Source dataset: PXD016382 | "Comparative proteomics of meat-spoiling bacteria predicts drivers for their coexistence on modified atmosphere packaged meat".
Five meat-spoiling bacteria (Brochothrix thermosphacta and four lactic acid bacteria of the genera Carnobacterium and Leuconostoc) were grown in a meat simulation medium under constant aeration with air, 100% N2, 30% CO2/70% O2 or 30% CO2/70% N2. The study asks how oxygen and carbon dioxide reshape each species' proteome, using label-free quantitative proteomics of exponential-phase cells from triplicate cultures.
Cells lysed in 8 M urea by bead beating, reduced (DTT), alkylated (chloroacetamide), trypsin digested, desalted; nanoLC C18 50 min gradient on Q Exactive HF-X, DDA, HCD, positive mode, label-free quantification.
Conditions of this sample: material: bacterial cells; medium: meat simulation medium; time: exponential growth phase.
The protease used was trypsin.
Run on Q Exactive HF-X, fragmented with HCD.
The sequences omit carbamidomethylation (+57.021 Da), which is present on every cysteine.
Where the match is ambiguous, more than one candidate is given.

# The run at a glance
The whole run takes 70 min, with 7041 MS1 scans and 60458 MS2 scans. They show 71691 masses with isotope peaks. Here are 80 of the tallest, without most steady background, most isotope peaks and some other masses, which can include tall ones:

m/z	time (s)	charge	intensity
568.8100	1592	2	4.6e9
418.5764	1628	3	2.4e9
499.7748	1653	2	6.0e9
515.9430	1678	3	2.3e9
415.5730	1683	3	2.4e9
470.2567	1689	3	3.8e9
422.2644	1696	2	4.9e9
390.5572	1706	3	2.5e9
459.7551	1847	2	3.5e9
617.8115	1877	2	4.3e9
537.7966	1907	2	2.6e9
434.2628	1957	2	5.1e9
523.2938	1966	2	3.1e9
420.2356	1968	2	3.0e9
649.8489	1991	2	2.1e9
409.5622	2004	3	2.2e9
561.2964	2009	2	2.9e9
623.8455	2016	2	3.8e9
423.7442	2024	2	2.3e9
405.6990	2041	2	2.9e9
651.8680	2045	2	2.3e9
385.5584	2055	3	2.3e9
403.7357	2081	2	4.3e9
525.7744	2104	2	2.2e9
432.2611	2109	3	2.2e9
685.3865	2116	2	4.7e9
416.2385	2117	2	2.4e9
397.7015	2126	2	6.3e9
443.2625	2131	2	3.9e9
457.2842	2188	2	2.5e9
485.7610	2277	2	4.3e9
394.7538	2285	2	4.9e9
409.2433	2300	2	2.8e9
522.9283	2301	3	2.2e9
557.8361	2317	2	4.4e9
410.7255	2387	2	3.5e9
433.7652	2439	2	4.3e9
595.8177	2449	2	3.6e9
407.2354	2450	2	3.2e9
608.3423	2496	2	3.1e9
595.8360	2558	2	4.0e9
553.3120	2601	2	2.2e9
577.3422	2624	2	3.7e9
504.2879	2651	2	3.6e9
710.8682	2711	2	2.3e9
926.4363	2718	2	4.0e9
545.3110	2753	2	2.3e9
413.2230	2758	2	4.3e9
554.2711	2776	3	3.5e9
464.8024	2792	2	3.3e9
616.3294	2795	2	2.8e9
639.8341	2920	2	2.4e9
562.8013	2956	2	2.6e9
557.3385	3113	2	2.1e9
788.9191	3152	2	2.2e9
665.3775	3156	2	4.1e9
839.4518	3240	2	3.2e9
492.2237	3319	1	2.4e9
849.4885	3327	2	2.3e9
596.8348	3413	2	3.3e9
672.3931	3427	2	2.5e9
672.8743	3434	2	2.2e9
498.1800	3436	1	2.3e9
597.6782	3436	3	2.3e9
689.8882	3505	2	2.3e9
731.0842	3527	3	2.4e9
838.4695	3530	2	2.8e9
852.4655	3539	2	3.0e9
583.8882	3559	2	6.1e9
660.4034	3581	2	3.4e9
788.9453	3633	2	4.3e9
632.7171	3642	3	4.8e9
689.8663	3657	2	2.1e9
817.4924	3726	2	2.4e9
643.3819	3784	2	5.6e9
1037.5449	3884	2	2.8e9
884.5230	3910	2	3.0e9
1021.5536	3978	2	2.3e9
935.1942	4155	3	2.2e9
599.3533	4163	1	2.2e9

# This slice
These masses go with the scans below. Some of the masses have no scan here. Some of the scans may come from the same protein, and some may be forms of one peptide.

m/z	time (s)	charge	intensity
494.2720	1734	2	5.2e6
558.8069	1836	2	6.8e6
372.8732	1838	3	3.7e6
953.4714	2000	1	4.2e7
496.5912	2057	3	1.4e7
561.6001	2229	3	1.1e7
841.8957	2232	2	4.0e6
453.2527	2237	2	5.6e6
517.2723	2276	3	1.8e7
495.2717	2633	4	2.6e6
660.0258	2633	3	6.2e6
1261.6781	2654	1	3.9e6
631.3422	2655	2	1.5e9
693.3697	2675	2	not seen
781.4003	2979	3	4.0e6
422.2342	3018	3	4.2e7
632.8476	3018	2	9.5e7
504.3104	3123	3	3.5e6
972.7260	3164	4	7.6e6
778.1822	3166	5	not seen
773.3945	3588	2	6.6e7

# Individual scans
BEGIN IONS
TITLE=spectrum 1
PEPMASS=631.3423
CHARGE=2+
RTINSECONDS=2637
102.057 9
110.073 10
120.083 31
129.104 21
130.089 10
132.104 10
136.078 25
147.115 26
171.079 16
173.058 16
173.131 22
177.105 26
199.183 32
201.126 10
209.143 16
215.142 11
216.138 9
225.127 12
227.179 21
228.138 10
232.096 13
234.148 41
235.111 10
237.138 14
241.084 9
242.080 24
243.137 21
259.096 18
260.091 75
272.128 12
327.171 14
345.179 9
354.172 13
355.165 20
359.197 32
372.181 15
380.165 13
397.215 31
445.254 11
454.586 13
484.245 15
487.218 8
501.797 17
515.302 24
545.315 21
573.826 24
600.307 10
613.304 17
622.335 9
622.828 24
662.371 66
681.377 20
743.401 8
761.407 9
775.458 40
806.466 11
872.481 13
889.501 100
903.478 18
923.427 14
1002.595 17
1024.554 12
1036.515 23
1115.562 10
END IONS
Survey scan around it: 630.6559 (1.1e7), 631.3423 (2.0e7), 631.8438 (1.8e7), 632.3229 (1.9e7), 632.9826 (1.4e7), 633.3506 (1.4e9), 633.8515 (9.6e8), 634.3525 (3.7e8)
Fragment assignments:
120.083 immonium F
129.104 y1-H2O
130.089 y1-NH3
147.115 y1
173.058 b2
173.131 int(SI-CO)
201.126 int(SI)
228.138 int(IN)
232.096 a3
242.080 b3-H2O
260.091 b3
355.165 b4-H2O
359.197 y3
445.254 y7^2
487.218 b5
501.797 y8^2
515.302 y4
545.315 y9^2
573.826 y10^2
600.307 b6
622.335 p-H2O^2
622.828 p-NH3^2
662.371 y5
775.458 y6
872.481 y7-NH3
889.501 y7
903.478 b8
1002.595 y8
1115.562 b10
Proposed sequence: DGSINLFRPDK
Chance of being right: 99%
From: Branched-chain-amino-acid aminotransferase (ilvE, A0A1D2K8Z0)

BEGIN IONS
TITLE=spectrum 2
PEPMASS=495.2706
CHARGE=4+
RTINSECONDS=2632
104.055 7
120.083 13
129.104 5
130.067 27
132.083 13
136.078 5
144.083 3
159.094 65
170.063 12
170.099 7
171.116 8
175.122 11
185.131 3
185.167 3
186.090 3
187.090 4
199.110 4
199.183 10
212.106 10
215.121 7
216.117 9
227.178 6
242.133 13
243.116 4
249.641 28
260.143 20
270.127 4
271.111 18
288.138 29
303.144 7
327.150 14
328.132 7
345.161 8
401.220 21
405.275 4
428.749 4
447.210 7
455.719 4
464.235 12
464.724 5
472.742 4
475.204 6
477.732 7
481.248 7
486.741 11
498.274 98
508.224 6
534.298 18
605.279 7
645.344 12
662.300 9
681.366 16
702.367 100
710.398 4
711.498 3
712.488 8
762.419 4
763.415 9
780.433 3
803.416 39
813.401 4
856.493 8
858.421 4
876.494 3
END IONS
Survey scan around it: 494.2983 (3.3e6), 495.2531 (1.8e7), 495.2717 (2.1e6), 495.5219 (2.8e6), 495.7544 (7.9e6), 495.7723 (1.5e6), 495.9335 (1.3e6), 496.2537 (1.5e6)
Fragment assignments:
104.055 immonium M
120.083 immonium F
129.104 y1-H2O
185.131 b2
428.749 b8^2
534.298 b10^2
681.366 y6
762.419 y7-H2O
763.415 y7-NH3
780.433 y7
856.493 b8
Proposed sequence: IAIAHHNVPNMVGQFTTK
Chance of being right: 90%
From: D-3-phosphoglycerate dehydrogenase (BTBSAS_20202, A0A2X0RND6)
Likely also present: WTGFPPER, 2+, precursor 495.25. Ions: y1 175.122, b2 288.138, b3 345.161, y3 401.220, y4 498.274, y5 645.344, y6 702.367, y7 803.416

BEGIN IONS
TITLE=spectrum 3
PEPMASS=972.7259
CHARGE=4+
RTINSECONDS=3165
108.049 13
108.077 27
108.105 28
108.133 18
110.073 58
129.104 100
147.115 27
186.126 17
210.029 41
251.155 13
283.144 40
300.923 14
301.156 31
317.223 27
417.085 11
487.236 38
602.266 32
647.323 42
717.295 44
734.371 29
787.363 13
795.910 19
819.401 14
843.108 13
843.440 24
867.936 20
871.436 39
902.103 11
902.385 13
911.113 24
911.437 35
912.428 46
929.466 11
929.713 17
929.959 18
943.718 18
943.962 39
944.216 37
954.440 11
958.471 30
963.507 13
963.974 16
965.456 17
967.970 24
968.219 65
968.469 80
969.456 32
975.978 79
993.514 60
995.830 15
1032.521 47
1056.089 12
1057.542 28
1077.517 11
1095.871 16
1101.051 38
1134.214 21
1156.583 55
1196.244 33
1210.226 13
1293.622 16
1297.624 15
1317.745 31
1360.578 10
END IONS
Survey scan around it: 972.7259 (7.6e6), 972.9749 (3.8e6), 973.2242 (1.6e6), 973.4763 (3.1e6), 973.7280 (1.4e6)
Fragment assignments:
110.073 immonium H
129.104 y1-H2O
147.115 y1
186.126 int(GK)
251.155 int(LH)
283.144 b3-H2O
301.156 b3
317.223 y3
487.236 b4
602.266 b5
647.323 y11^2
717.295 b6
734.371 y20^3
787.363 b14^2
795.910 y14^2
843.108 y23^3
843.440 y23^3 isotope
867.936 y16^2
902.385 b8
911.113 b25^3
912.428 b16^2
929.466 y33^4
929.713 y33^4 isotope
929.959 y33^4 2nd isotope
943.718 y34^4
943.962 y34^4 isotope
944.216 y34^4 2nd isotope
965.456 b26^3
967.970 p-H2O^4
968.219 p-NH3^4
968.469 p-NH3^4 isotope
975.978 y18^2
993.514 y9
995.830 y27^3
1032.521 y19^2
1057.542 y29^3
1095.871 y30^3
1101.051 y20^2
1134.214 y31^3
1156.583 y10
1196.244 y32^3
1297.624 b24^2
1360.578 b12
Proposed sequence: DGKWDDGQLTEDNVLHISEGSPSLHYGQQSFEGLK picked at isotope +1
Chance of being right: 90%
From: Branched-chain-amino-acid aminotransferase (ilvE, A0A1D2K8Z0)

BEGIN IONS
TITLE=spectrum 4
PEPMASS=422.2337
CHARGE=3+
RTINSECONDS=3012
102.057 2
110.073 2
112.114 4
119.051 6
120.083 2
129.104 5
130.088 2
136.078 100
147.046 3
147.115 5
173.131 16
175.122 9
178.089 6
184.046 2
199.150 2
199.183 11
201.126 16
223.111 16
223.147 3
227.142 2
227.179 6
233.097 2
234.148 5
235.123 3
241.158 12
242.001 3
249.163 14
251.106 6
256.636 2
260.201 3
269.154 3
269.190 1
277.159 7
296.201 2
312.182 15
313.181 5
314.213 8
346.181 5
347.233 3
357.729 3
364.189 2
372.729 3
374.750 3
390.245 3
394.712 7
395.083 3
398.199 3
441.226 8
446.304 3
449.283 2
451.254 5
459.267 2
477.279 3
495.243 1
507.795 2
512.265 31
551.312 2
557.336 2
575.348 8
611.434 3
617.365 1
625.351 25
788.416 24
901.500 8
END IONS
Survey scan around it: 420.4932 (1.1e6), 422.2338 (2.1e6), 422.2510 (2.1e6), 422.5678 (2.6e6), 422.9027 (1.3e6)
Fragment assignments:
102.057 immonium E
110.073 immonium H
136.078 immonium Y
173.131 int(SL-CO)
175.122 y1
199.183 int(LL-CO)
201.126 int(SL)
223.111 a2
227.179 int(LL)
233.097 b2-H2O
249.163 int(LY-CO)
251.106 b2
256.636 y4^2
277.159 int(LY)
296.201 int(SLL-H2O)
312.182 y2
313.181 y5^2
314.213 int(SLL)
346.181 b3-H2O
364.189 b3
390.245 int(LLY)
394.712 y6^2
441.226 y3
449.283 a4
451.254 y7^2
459.267 b4-H2O
477.279 b4
495.243 y4-NH3
507.795 y8^2
512.265 y4
551.312 y9^2
625.351 y5
788.416 y6
901.500 y7
Proposed sequence: YSLLYLAEHR
Chance of being right: 99%
From: Branched-chain-amino-acid aminotransferase (ilvE, A0A1D2K8Z0)

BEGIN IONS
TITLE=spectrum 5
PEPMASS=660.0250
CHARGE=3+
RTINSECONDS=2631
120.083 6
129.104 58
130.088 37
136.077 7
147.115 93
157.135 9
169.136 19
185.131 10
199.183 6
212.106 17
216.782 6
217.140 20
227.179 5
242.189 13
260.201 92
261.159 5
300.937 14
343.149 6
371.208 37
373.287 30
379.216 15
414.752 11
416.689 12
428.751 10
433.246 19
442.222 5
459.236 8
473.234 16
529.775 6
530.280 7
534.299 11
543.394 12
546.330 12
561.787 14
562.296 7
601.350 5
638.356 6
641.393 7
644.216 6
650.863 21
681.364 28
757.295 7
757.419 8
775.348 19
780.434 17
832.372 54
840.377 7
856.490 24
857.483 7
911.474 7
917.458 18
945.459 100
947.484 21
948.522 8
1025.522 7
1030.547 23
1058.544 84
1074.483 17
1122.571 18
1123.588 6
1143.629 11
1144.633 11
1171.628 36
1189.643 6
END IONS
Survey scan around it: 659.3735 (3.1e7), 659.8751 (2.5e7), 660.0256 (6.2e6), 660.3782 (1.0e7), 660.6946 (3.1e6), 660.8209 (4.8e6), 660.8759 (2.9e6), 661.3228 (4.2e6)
Same neutral mass as scan 2, in a different charge state and at about the same time. Shared peaks include scan 2's b2, b8, b8^2, b10^2, y6 and y7.
Fragment assignments:
120.083 immonium F
129.104 y1-H2O
130.088 y1-NH3
147.115 y1
157.135 a2
185.131 b2
343.149 int(PNM)
379.216 b7^2
428.751 b8^2
534.299 b10^2
561.787 y10^2
681.364 y6
757.419 b7
780.434 y7
856.490 b8
911.474 y8
1025.522 y9
1122.571 y10
Proposed sequence: IAIAHHNVPNMVGQFTTK
Chance of being right: 90%
From: D-3-phosphoglycerate dehydrogenase (BTBSAS_20202, A0A2X0RND6)
Likely also present: RVDMSGEGIILK, 2+, precursor 659.37. Ions: y2 260.201, b3 371.208, y3 373.287, y5 543.394, b7 775.348, b8 832.372, b9 945.459, b10 1058.544, b11 1171.628

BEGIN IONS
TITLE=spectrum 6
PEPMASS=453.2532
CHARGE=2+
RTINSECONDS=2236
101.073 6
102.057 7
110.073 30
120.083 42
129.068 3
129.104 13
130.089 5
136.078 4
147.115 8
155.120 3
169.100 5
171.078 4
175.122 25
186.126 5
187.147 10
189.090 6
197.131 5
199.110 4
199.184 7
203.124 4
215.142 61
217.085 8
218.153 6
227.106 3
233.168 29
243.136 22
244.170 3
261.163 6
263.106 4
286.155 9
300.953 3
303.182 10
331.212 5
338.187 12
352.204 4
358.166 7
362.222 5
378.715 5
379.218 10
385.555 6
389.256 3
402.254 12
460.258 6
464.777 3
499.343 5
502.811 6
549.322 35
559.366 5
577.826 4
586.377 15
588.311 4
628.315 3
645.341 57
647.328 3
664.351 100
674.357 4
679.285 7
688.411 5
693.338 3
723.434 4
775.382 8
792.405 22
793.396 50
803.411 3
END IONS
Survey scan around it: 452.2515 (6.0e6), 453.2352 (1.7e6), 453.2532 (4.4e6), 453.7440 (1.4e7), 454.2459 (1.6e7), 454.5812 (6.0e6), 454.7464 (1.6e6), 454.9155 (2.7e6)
Fragment assignments:
101.073 immonium Q
102.057 immonium E
120.083 immonium F
175.122 y1
233.168 a2
261.163 b2
331.212 y3
460.258 y4
628.315 y6-NH3
645.341 y6
775.382 y7-NH3
792.405 y7
Proposed sequence: LFGQEGVR
Chance of being right: 99%
From: D-3-phosphoglycerate dehydrogenase (BTBSAS_20202, A0A2X0RND6)

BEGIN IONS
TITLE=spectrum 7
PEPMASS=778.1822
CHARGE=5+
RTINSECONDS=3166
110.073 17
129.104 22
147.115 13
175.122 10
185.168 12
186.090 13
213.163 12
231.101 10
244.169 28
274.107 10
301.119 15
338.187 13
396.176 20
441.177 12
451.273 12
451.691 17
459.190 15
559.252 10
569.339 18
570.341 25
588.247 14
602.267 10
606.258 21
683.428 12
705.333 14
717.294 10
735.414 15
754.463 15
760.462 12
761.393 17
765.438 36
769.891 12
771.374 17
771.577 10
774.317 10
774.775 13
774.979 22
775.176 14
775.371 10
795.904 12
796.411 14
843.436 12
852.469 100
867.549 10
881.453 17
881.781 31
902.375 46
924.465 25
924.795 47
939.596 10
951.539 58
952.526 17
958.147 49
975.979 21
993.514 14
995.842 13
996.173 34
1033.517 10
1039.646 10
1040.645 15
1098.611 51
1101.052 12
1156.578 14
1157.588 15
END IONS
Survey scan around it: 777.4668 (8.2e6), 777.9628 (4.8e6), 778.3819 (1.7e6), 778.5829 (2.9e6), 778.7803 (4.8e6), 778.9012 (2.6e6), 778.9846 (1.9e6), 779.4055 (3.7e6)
Fragment assignments:
110.073 immonium H
129.104 y1-H2O
147.115 y1
301.119 int(DGQ)
451.691 b8^2
602.267 b5
717.294 b6
774.317 b7
774.775 p-NH3^5
774.979 p-NH3^5 isotope
775.176 p-NH3^5 2nd isotope
775.371 p-NH3^5 3rd isotope
795.904 y14^2
796.411 y14^2 isotope
881.453 y24^3
881.781 y24^3 isotope
902.375 b8
924.465 y25^3
924.795 y25^3 isotope
958.147 y26^3
975.979 y18^2
993.514 y9
995.842 y27^3
996.173 y27^3 isotope
1101.052 y20^2
1156.578 y10
1157.588 y21^2
Proposed sequence: DGKWDDGQLTEDNVLHISEGSPSLHYGQQSFEGLK
Chance of being right: 90%
From: Branched-chain-amino-acid aminotransferase (ilvE, A0A1D2K8Z0)
Likely also present: SADGQFVSGGSILYR, 2+, precursor 778.90. Ions: y1 175.122, b3 274.107, y2 338.187, y3 451.273, b5 459.190, b6 606.258, b7 705.333, y7 765.438, y8 852.469, y9 951.539, y10 1098.611

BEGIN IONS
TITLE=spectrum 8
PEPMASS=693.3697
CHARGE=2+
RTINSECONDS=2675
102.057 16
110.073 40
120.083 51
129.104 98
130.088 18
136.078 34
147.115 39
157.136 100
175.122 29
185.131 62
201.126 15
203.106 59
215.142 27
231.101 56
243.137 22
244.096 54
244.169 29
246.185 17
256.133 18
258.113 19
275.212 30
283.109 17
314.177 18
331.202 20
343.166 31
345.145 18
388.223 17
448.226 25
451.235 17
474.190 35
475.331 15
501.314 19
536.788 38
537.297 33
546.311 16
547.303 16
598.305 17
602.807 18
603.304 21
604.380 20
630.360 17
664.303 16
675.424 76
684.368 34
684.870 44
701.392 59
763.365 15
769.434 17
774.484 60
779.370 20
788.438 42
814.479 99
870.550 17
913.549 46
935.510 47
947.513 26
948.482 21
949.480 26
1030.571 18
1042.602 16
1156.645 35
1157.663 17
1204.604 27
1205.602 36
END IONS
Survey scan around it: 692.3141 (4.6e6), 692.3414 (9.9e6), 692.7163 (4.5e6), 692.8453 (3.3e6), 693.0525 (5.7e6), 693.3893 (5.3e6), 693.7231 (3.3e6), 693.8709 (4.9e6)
Fragment assignments:
102.057 a1
110.073 immonium H
120.083 immonium F
175.122 y1
215.142 a2
243.137 b2
314.177 b3
451.235 b4
536.788 y9^2
546.311 y5
598.305 b5
684.368 p-H2O^2
684.870 p-H2O^2 isotope
788.438 y7
935.510 y8
Proposed sequence: ELAHFLETGNVR
Chance of being right: 99%
From: D-3-phosphoglycerate dehydrogenase (BTBSAS_20202, A0A2X0RND6)

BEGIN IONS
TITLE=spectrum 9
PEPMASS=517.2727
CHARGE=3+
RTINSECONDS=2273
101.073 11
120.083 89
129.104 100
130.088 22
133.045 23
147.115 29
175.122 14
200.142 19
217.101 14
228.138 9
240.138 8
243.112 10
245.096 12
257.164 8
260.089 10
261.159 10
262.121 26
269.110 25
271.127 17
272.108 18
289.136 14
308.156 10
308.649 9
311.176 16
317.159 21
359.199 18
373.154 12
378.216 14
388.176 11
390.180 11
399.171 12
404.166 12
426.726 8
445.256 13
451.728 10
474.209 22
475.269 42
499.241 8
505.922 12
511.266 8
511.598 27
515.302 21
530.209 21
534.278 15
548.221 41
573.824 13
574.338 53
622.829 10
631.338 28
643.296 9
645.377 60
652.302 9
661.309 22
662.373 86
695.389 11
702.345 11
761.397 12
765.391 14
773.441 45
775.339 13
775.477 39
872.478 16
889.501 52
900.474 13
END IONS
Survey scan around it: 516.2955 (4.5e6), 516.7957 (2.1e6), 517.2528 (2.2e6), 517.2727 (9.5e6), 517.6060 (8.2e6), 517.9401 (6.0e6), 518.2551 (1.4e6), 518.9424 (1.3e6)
Against scan 1, the neutral mass is about 288.13 Da heavier. Shared peaks include scan 1's y1, y3, y4, y5, y7, y7^2 and y10^2. Moved by the same mass: scan 1's b3 to 548.221 (b5 here).
Fragment assignments:
120.083 immonium F
129.104 y1-H2O
130.088 y1-NH3
133.045 a1
147.115 y1
200.142 int(IN-CO)
228.138 int(IN)
260.089 int(DGS)
271.127 b2-H2O
272.108 b2-NH3
289.136 b2
359.199 y3
388.176 b7^2
404.166 b3
445.256 y7^2
511.266 p-H2O^3
511.598 p-NH3^3
515.302 y4
530.209 b5-H2O
548.221 b5
573.824 y10^2
622.829 y11-NH3^2
631.338 y11^2
643.296 b6-H2O
661.309 b6
662.373 y5
695.389 y12^2
702.345 b12^2
872.478 y7-NH3
889.501 y7
Proposed sequence: CKDGSINLFRPDK
Chance of being right: 99%
From: Branched-chain-amino-acid aminotransferase (ilvE, A0A1D2K8Z0)

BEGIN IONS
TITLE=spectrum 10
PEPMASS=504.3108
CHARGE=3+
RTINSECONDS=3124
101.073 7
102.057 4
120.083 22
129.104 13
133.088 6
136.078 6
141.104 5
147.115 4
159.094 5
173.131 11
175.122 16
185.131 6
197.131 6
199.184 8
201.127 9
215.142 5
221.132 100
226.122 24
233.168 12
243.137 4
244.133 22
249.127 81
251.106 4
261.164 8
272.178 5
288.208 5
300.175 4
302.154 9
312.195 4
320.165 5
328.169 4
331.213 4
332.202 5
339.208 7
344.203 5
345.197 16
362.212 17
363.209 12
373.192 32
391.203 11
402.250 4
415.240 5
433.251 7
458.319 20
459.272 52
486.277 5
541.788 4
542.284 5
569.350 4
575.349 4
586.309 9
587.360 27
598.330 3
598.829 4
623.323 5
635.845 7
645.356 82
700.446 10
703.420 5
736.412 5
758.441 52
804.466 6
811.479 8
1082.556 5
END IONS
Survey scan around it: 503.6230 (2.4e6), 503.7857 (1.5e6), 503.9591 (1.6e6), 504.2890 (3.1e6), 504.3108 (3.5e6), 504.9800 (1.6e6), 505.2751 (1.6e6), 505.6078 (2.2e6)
Fragment assignments:
101.073 immonium Q
102.057 immonium E
175.122 y1
288.208 y2
458.319 y4
569.350 y5-H2O
587.360 y5
700.446 y6
811.479 b7
Proposed sequence: LKQALEQIEGIIR
Chance of being right: 90%
From: D-3-phosphoglycerate dehydrogenase (BTBSAS_20202, A0A2X0RND6)

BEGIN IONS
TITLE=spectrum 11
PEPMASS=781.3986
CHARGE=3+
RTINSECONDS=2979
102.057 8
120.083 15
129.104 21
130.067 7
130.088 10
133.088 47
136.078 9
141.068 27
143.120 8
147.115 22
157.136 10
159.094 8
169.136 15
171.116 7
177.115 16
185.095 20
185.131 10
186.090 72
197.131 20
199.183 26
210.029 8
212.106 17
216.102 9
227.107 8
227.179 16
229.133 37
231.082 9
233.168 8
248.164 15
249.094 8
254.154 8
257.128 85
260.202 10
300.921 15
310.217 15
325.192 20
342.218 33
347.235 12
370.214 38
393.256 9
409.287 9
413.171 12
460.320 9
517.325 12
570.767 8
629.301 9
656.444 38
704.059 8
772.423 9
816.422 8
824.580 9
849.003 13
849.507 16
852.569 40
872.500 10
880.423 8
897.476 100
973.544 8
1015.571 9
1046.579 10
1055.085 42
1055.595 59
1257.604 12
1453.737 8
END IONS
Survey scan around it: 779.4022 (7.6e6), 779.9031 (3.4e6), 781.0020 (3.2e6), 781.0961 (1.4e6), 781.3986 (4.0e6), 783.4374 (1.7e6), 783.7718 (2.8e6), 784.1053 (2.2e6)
Fragment assignments: no ion series assigned
Proposed sequence: unknown

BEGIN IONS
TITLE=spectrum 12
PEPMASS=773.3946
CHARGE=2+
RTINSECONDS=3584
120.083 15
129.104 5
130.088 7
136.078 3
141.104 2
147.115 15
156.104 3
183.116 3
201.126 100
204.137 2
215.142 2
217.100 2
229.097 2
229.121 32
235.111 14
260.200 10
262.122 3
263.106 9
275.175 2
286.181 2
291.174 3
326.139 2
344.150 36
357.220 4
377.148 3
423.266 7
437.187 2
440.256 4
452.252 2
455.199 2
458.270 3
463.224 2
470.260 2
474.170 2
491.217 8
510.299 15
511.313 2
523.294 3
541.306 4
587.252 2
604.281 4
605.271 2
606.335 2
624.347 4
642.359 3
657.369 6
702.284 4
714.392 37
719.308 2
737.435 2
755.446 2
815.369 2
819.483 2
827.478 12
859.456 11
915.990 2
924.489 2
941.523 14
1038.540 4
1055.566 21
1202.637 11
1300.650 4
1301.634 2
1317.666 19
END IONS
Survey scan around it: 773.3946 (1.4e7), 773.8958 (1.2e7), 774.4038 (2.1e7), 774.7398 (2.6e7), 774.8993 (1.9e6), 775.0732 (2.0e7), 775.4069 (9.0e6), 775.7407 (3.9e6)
Fragment assignments:
120.083 immonium F
129.104 y1-H2O
130.088 y1-NH3
136.078 immonium Y
147.115 y1
201.126 a2
217.100 int(FS-H2O)
229.097 int(NN)
229.121 b2
235.111 int(FS)
260.200 y2
262.122 int(FN)
263.106 int(DF)
326.139 b3-H2O
344.150 b3
377.148 int(DFN)
423.266 y3
455.199 int(GFSY)
463.224 a4
491.217 b4
510.299 y4
587.252 b5-H2O
657.369 y5
702.284 b6-NH3
714.392 y6
719.308 b6
815.369 b7-NH3
827.478 y7
924.489 y8-NH3
941.523 y8
1038.540 y9-NH3
1055.566 y9
1202.637 y10
1300.650 y11-NH3
1317.666 y11
Proposed sequence: DIDFNNLGFSYIK
Chance of being right: 99%
From: Branched-chain-amino-acid aminotransferase (ilvE, A0A1D2K8Z0)

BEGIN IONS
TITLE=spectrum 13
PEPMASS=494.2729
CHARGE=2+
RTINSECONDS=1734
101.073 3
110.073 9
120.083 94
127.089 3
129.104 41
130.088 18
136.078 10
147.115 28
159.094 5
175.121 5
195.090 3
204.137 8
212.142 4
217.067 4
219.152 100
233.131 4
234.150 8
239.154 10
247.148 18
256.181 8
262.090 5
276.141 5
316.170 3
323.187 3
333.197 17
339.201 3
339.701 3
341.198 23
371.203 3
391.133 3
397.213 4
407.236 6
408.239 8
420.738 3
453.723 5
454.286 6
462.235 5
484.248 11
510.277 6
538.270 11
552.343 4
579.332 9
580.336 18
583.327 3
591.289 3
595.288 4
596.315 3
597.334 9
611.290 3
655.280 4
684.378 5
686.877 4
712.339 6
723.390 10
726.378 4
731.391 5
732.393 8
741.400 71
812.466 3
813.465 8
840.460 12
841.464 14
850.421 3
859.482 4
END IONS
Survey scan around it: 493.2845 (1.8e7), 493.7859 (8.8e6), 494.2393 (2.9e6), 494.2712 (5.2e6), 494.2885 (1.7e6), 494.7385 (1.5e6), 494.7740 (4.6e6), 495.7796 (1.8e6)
Fragment assignments:
110.073 immonium H
120.083 immonium F
129.104 y1-H2O
130.088 y1-NH3
147.115 y1
195.090 int(HG)
204.137 y2
219.152 a2
247.148 b2
323.187 y3-H2O
341.198 y3
371.203 y7^2
420.738 y8^2
454.286 y4
583.327 y5
684.378 y6
723.390 y7-H2O
741.400 y7
Proposed sequence: FVGTEIHGK
Chance of being right: 99%
From: D-3-phosphoglycerate dehydrogenase (BTBSAS_20202, A0A2X0RND6)
Likely also present: M[Oxidation]NELSYSK, 2+, precursor 494.23. Ions: y2 234.150, b2 262.090, b3 391.133, y3 397.213, y4 484.248, y5 597.334, y6 726.378

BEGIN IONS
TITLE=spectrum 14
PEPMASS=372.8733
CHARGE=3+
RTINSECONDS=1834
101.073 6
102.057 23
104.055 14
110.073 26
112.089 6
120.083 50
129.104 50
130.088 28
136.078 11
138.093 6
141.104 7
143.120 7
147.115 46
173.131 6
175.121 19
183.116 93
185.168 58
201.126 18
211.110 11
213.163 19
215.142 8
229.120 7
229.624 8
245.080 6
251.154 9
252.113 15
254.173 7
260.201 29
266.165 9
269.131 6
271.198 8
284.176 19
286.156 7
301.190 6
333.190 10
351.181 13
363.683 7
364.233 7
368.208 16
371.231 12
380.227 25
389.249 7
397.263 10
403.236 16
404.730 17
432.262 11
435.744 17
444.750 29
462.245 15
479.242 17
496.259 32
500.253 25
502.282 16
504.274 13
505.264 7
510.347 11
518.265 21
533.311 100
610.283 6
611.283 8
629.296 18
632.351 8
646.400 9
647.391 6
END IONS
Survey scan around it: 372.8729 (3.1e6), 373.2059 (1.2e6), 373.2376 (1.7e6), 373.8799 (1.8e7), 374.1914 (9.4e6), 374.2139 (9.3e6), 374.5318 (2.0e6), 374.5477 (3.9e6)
Fragment assignments:
102.057 a1
112.089 immonium R-NH3
129.104 y1-H2O
130.088 y1-NH3
147.115 y1
201.126 a2
211.110 b2-H2O
229.120 b2
260.201 y2
371.231 y3-H2O
380.227 y6^2
389.249 y3
435.744 y7-H2O^2
444.750 y7^2
496.259 b4-H2O
500.253 int(ERVD)
504.274 y4
Proposed sequence: EVERVDELK
Chance of being right: 99%
From: D-3-phosphoglycerate dehydrogenase (BTBSAS_20202, A0A2X0RND6)

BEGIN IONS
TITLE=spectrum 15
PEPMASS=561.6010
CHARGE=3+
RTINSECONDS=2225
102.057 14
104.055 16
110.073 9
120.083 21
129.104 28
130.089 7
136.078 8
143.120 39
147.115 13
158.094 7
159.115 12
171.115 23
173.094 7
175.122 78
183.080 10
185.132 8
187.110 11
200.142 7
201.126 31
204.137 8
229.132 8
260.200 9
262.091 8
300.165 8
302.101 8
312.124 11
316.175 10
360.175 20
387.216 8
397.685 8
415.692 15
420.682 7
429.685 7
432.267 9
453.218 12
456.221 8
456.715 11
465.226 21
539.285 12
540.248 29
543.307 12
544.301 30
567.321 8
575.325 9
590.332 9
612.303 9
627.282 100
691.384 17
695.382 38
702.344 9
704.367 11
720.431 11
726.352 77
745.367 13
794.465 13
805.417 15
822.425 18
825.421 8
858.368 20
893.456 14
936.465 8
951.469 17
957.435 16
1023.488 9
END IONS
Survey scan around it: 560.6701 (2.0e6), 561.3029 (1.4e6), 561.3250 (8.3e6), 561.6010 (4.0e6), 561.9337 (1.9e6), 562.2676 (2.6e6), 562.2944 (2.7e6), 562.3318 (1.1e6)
Fragment assignments:
104.055 immonium M
110.073 immonium H
120.083 immonium F
136.078 immonium Y
158.094 y1-NH3
175.122 y1
262.091 b3
420.682 b8-H2O^2
429.685 b8^2
453.218 y3
540.248 y4
612.303 y10^2
627.282 y5
702.344 y12-H2O^2
726.352 y6
825.421 y7
858.368 b8
957.435 b9
Proposed sequence: GGM[Oxidation]TPHNFVVSSYDR
Chance of being right: 99%
From: Branched-chain-amino-acid aminotransferase (ilvE, A0A1D2K8Z0)

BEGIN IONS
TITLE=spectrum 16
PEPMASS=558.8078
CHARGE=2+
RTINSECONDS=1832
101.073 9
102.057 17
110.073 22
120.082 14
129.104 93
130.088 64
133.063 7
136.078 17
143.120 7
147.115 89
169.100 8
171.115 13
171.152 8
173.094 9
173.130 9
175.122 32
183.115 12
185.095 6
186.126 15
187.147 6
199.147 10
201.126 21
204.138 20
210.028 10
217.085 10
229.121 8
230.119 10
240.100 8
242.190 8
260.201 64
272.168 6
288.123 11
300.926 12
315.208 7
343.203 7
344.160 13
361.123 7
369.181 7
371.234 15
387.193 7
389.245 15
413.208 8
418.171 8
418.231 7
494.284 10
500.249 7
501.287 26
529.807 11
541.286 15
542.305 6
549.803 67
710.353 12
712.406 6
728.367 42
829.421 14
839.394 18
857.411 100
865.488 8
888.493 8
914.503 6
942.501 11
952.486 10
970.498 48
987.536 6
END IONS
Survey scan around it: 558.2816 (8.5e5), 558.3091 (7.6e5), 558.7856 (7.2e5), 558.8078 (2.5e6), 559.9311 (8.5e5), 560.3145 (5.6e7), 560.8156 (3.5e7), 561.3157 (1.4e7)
The same neutral mass as scan 14, at another charge and at about the same time. The peaks in common include scan 14's b2, y1, y2 and y3.
Fragment assignments:
102.057 a1
129.104 y1-H2O
130.088 y1-NH3
147.115 y1
201.126 a2
229.121 b2
242.190 y2-H2O
260.201 y2
371.234 y3-H2O
389.245 y3
494.284 y8^2
549.803 p-H2O^2
710.353 b6-H2O
728.367 b6
829.421 a7
839.394 b7-H2O
857.411 b7
888.493 y7
942.501 a8
952.486 b8-H2O
970.498 b8
Proposed sequence: EVERVDELK
Chance of being right: 99%
From: D-3-phosphoglycerate dehydrogenase (BTBSAS_20202, A0A2X0RND6)

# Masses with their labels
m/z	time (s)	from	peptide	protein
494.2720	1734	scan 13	FVGTEIHGK	D-3-phosphoglycerate dehydrogenase (A0A2X0RND6)
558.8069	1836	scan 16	EVERVDELK	D-3-phosphoglycerate dehydrogenase (A0A2X0RND6)
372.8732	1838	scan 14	EVERVDELK	D-3-phosphoglycerate dehydrogenase (A0A2X0RND6)
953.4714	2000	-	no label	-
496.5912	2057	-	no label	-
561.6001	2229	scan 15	GGM[Oxidation]TPHNFVVSSYDR	ilvE
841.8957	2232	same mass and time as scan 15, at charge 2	GGM[Oxidation]TPHNFVVSSYDR	ilvE
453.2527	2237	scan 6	LFGQEGVR	D-3-phosphoglycerate dehydrogenase (A0A2X0RND6)
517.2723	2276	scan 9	CKDGSINLFRPDK	ilvE
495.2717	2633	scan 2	IAIAHHNVPNMVGQFTTK	D-3-phosphoglycerate dehydrogenase (A0A2X0RND6)
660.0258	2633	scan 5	IAIAHHNVPNMVGQFTTK	D-3-phosphoglycerate dehydrogenase (A0A2X0RND6)
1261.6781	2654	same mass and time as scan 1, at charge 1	DGSINLFRPDK	ilvE
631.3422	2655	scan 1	DGSINLFRPDK	ilvE
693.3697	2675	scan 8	ELAHFLETGNVR	D-3-phosphoglycerate dehydrogenase (A0A2X0RND6)
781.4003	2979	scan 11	no label	-
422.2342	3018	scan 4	YSLLYLAEHR	ilvE
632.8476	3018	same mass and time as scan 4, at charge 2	YSLLYLAEHR	ilvE
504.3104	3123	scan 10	LKQALEQIEGIIR	D-3-phosphoglycerate dehydrogenase (A0A2X0RND6)
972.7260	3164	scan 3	DGKWDDGQLTEDNVLHISEGSPSLHYGQQSFEGLK picked at isotope +1	ilvE
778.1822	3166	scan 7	DGKWDDGQLTEDNVLHISEGSPSLHYGQQSFEGLK	ilvE
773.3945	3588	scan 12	DIDFNNLGFSYIK	ilvE

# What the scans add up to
- Scans 1, 3, 4, 7, 9, 12 and 15: 6 peptides of Branched-chain-amino-acid aminotransferase (ilvE, A0A1D2K8Z0). These scans cover residues 5-17, 28-62, 66-78, 160-174 and 250-259 of its 339 residues.
- Scans 2, 5, 6, 8, 10, 13, 14 and 16: 6 peptides of D-3-phosphoglycerate dehydrogenase (BTBSAS_20202, A0A2X0RND6). These scans cover residues 130-138, 181-189, 261-268, 291-302, 320-337 and 375-387 of its 395 residues.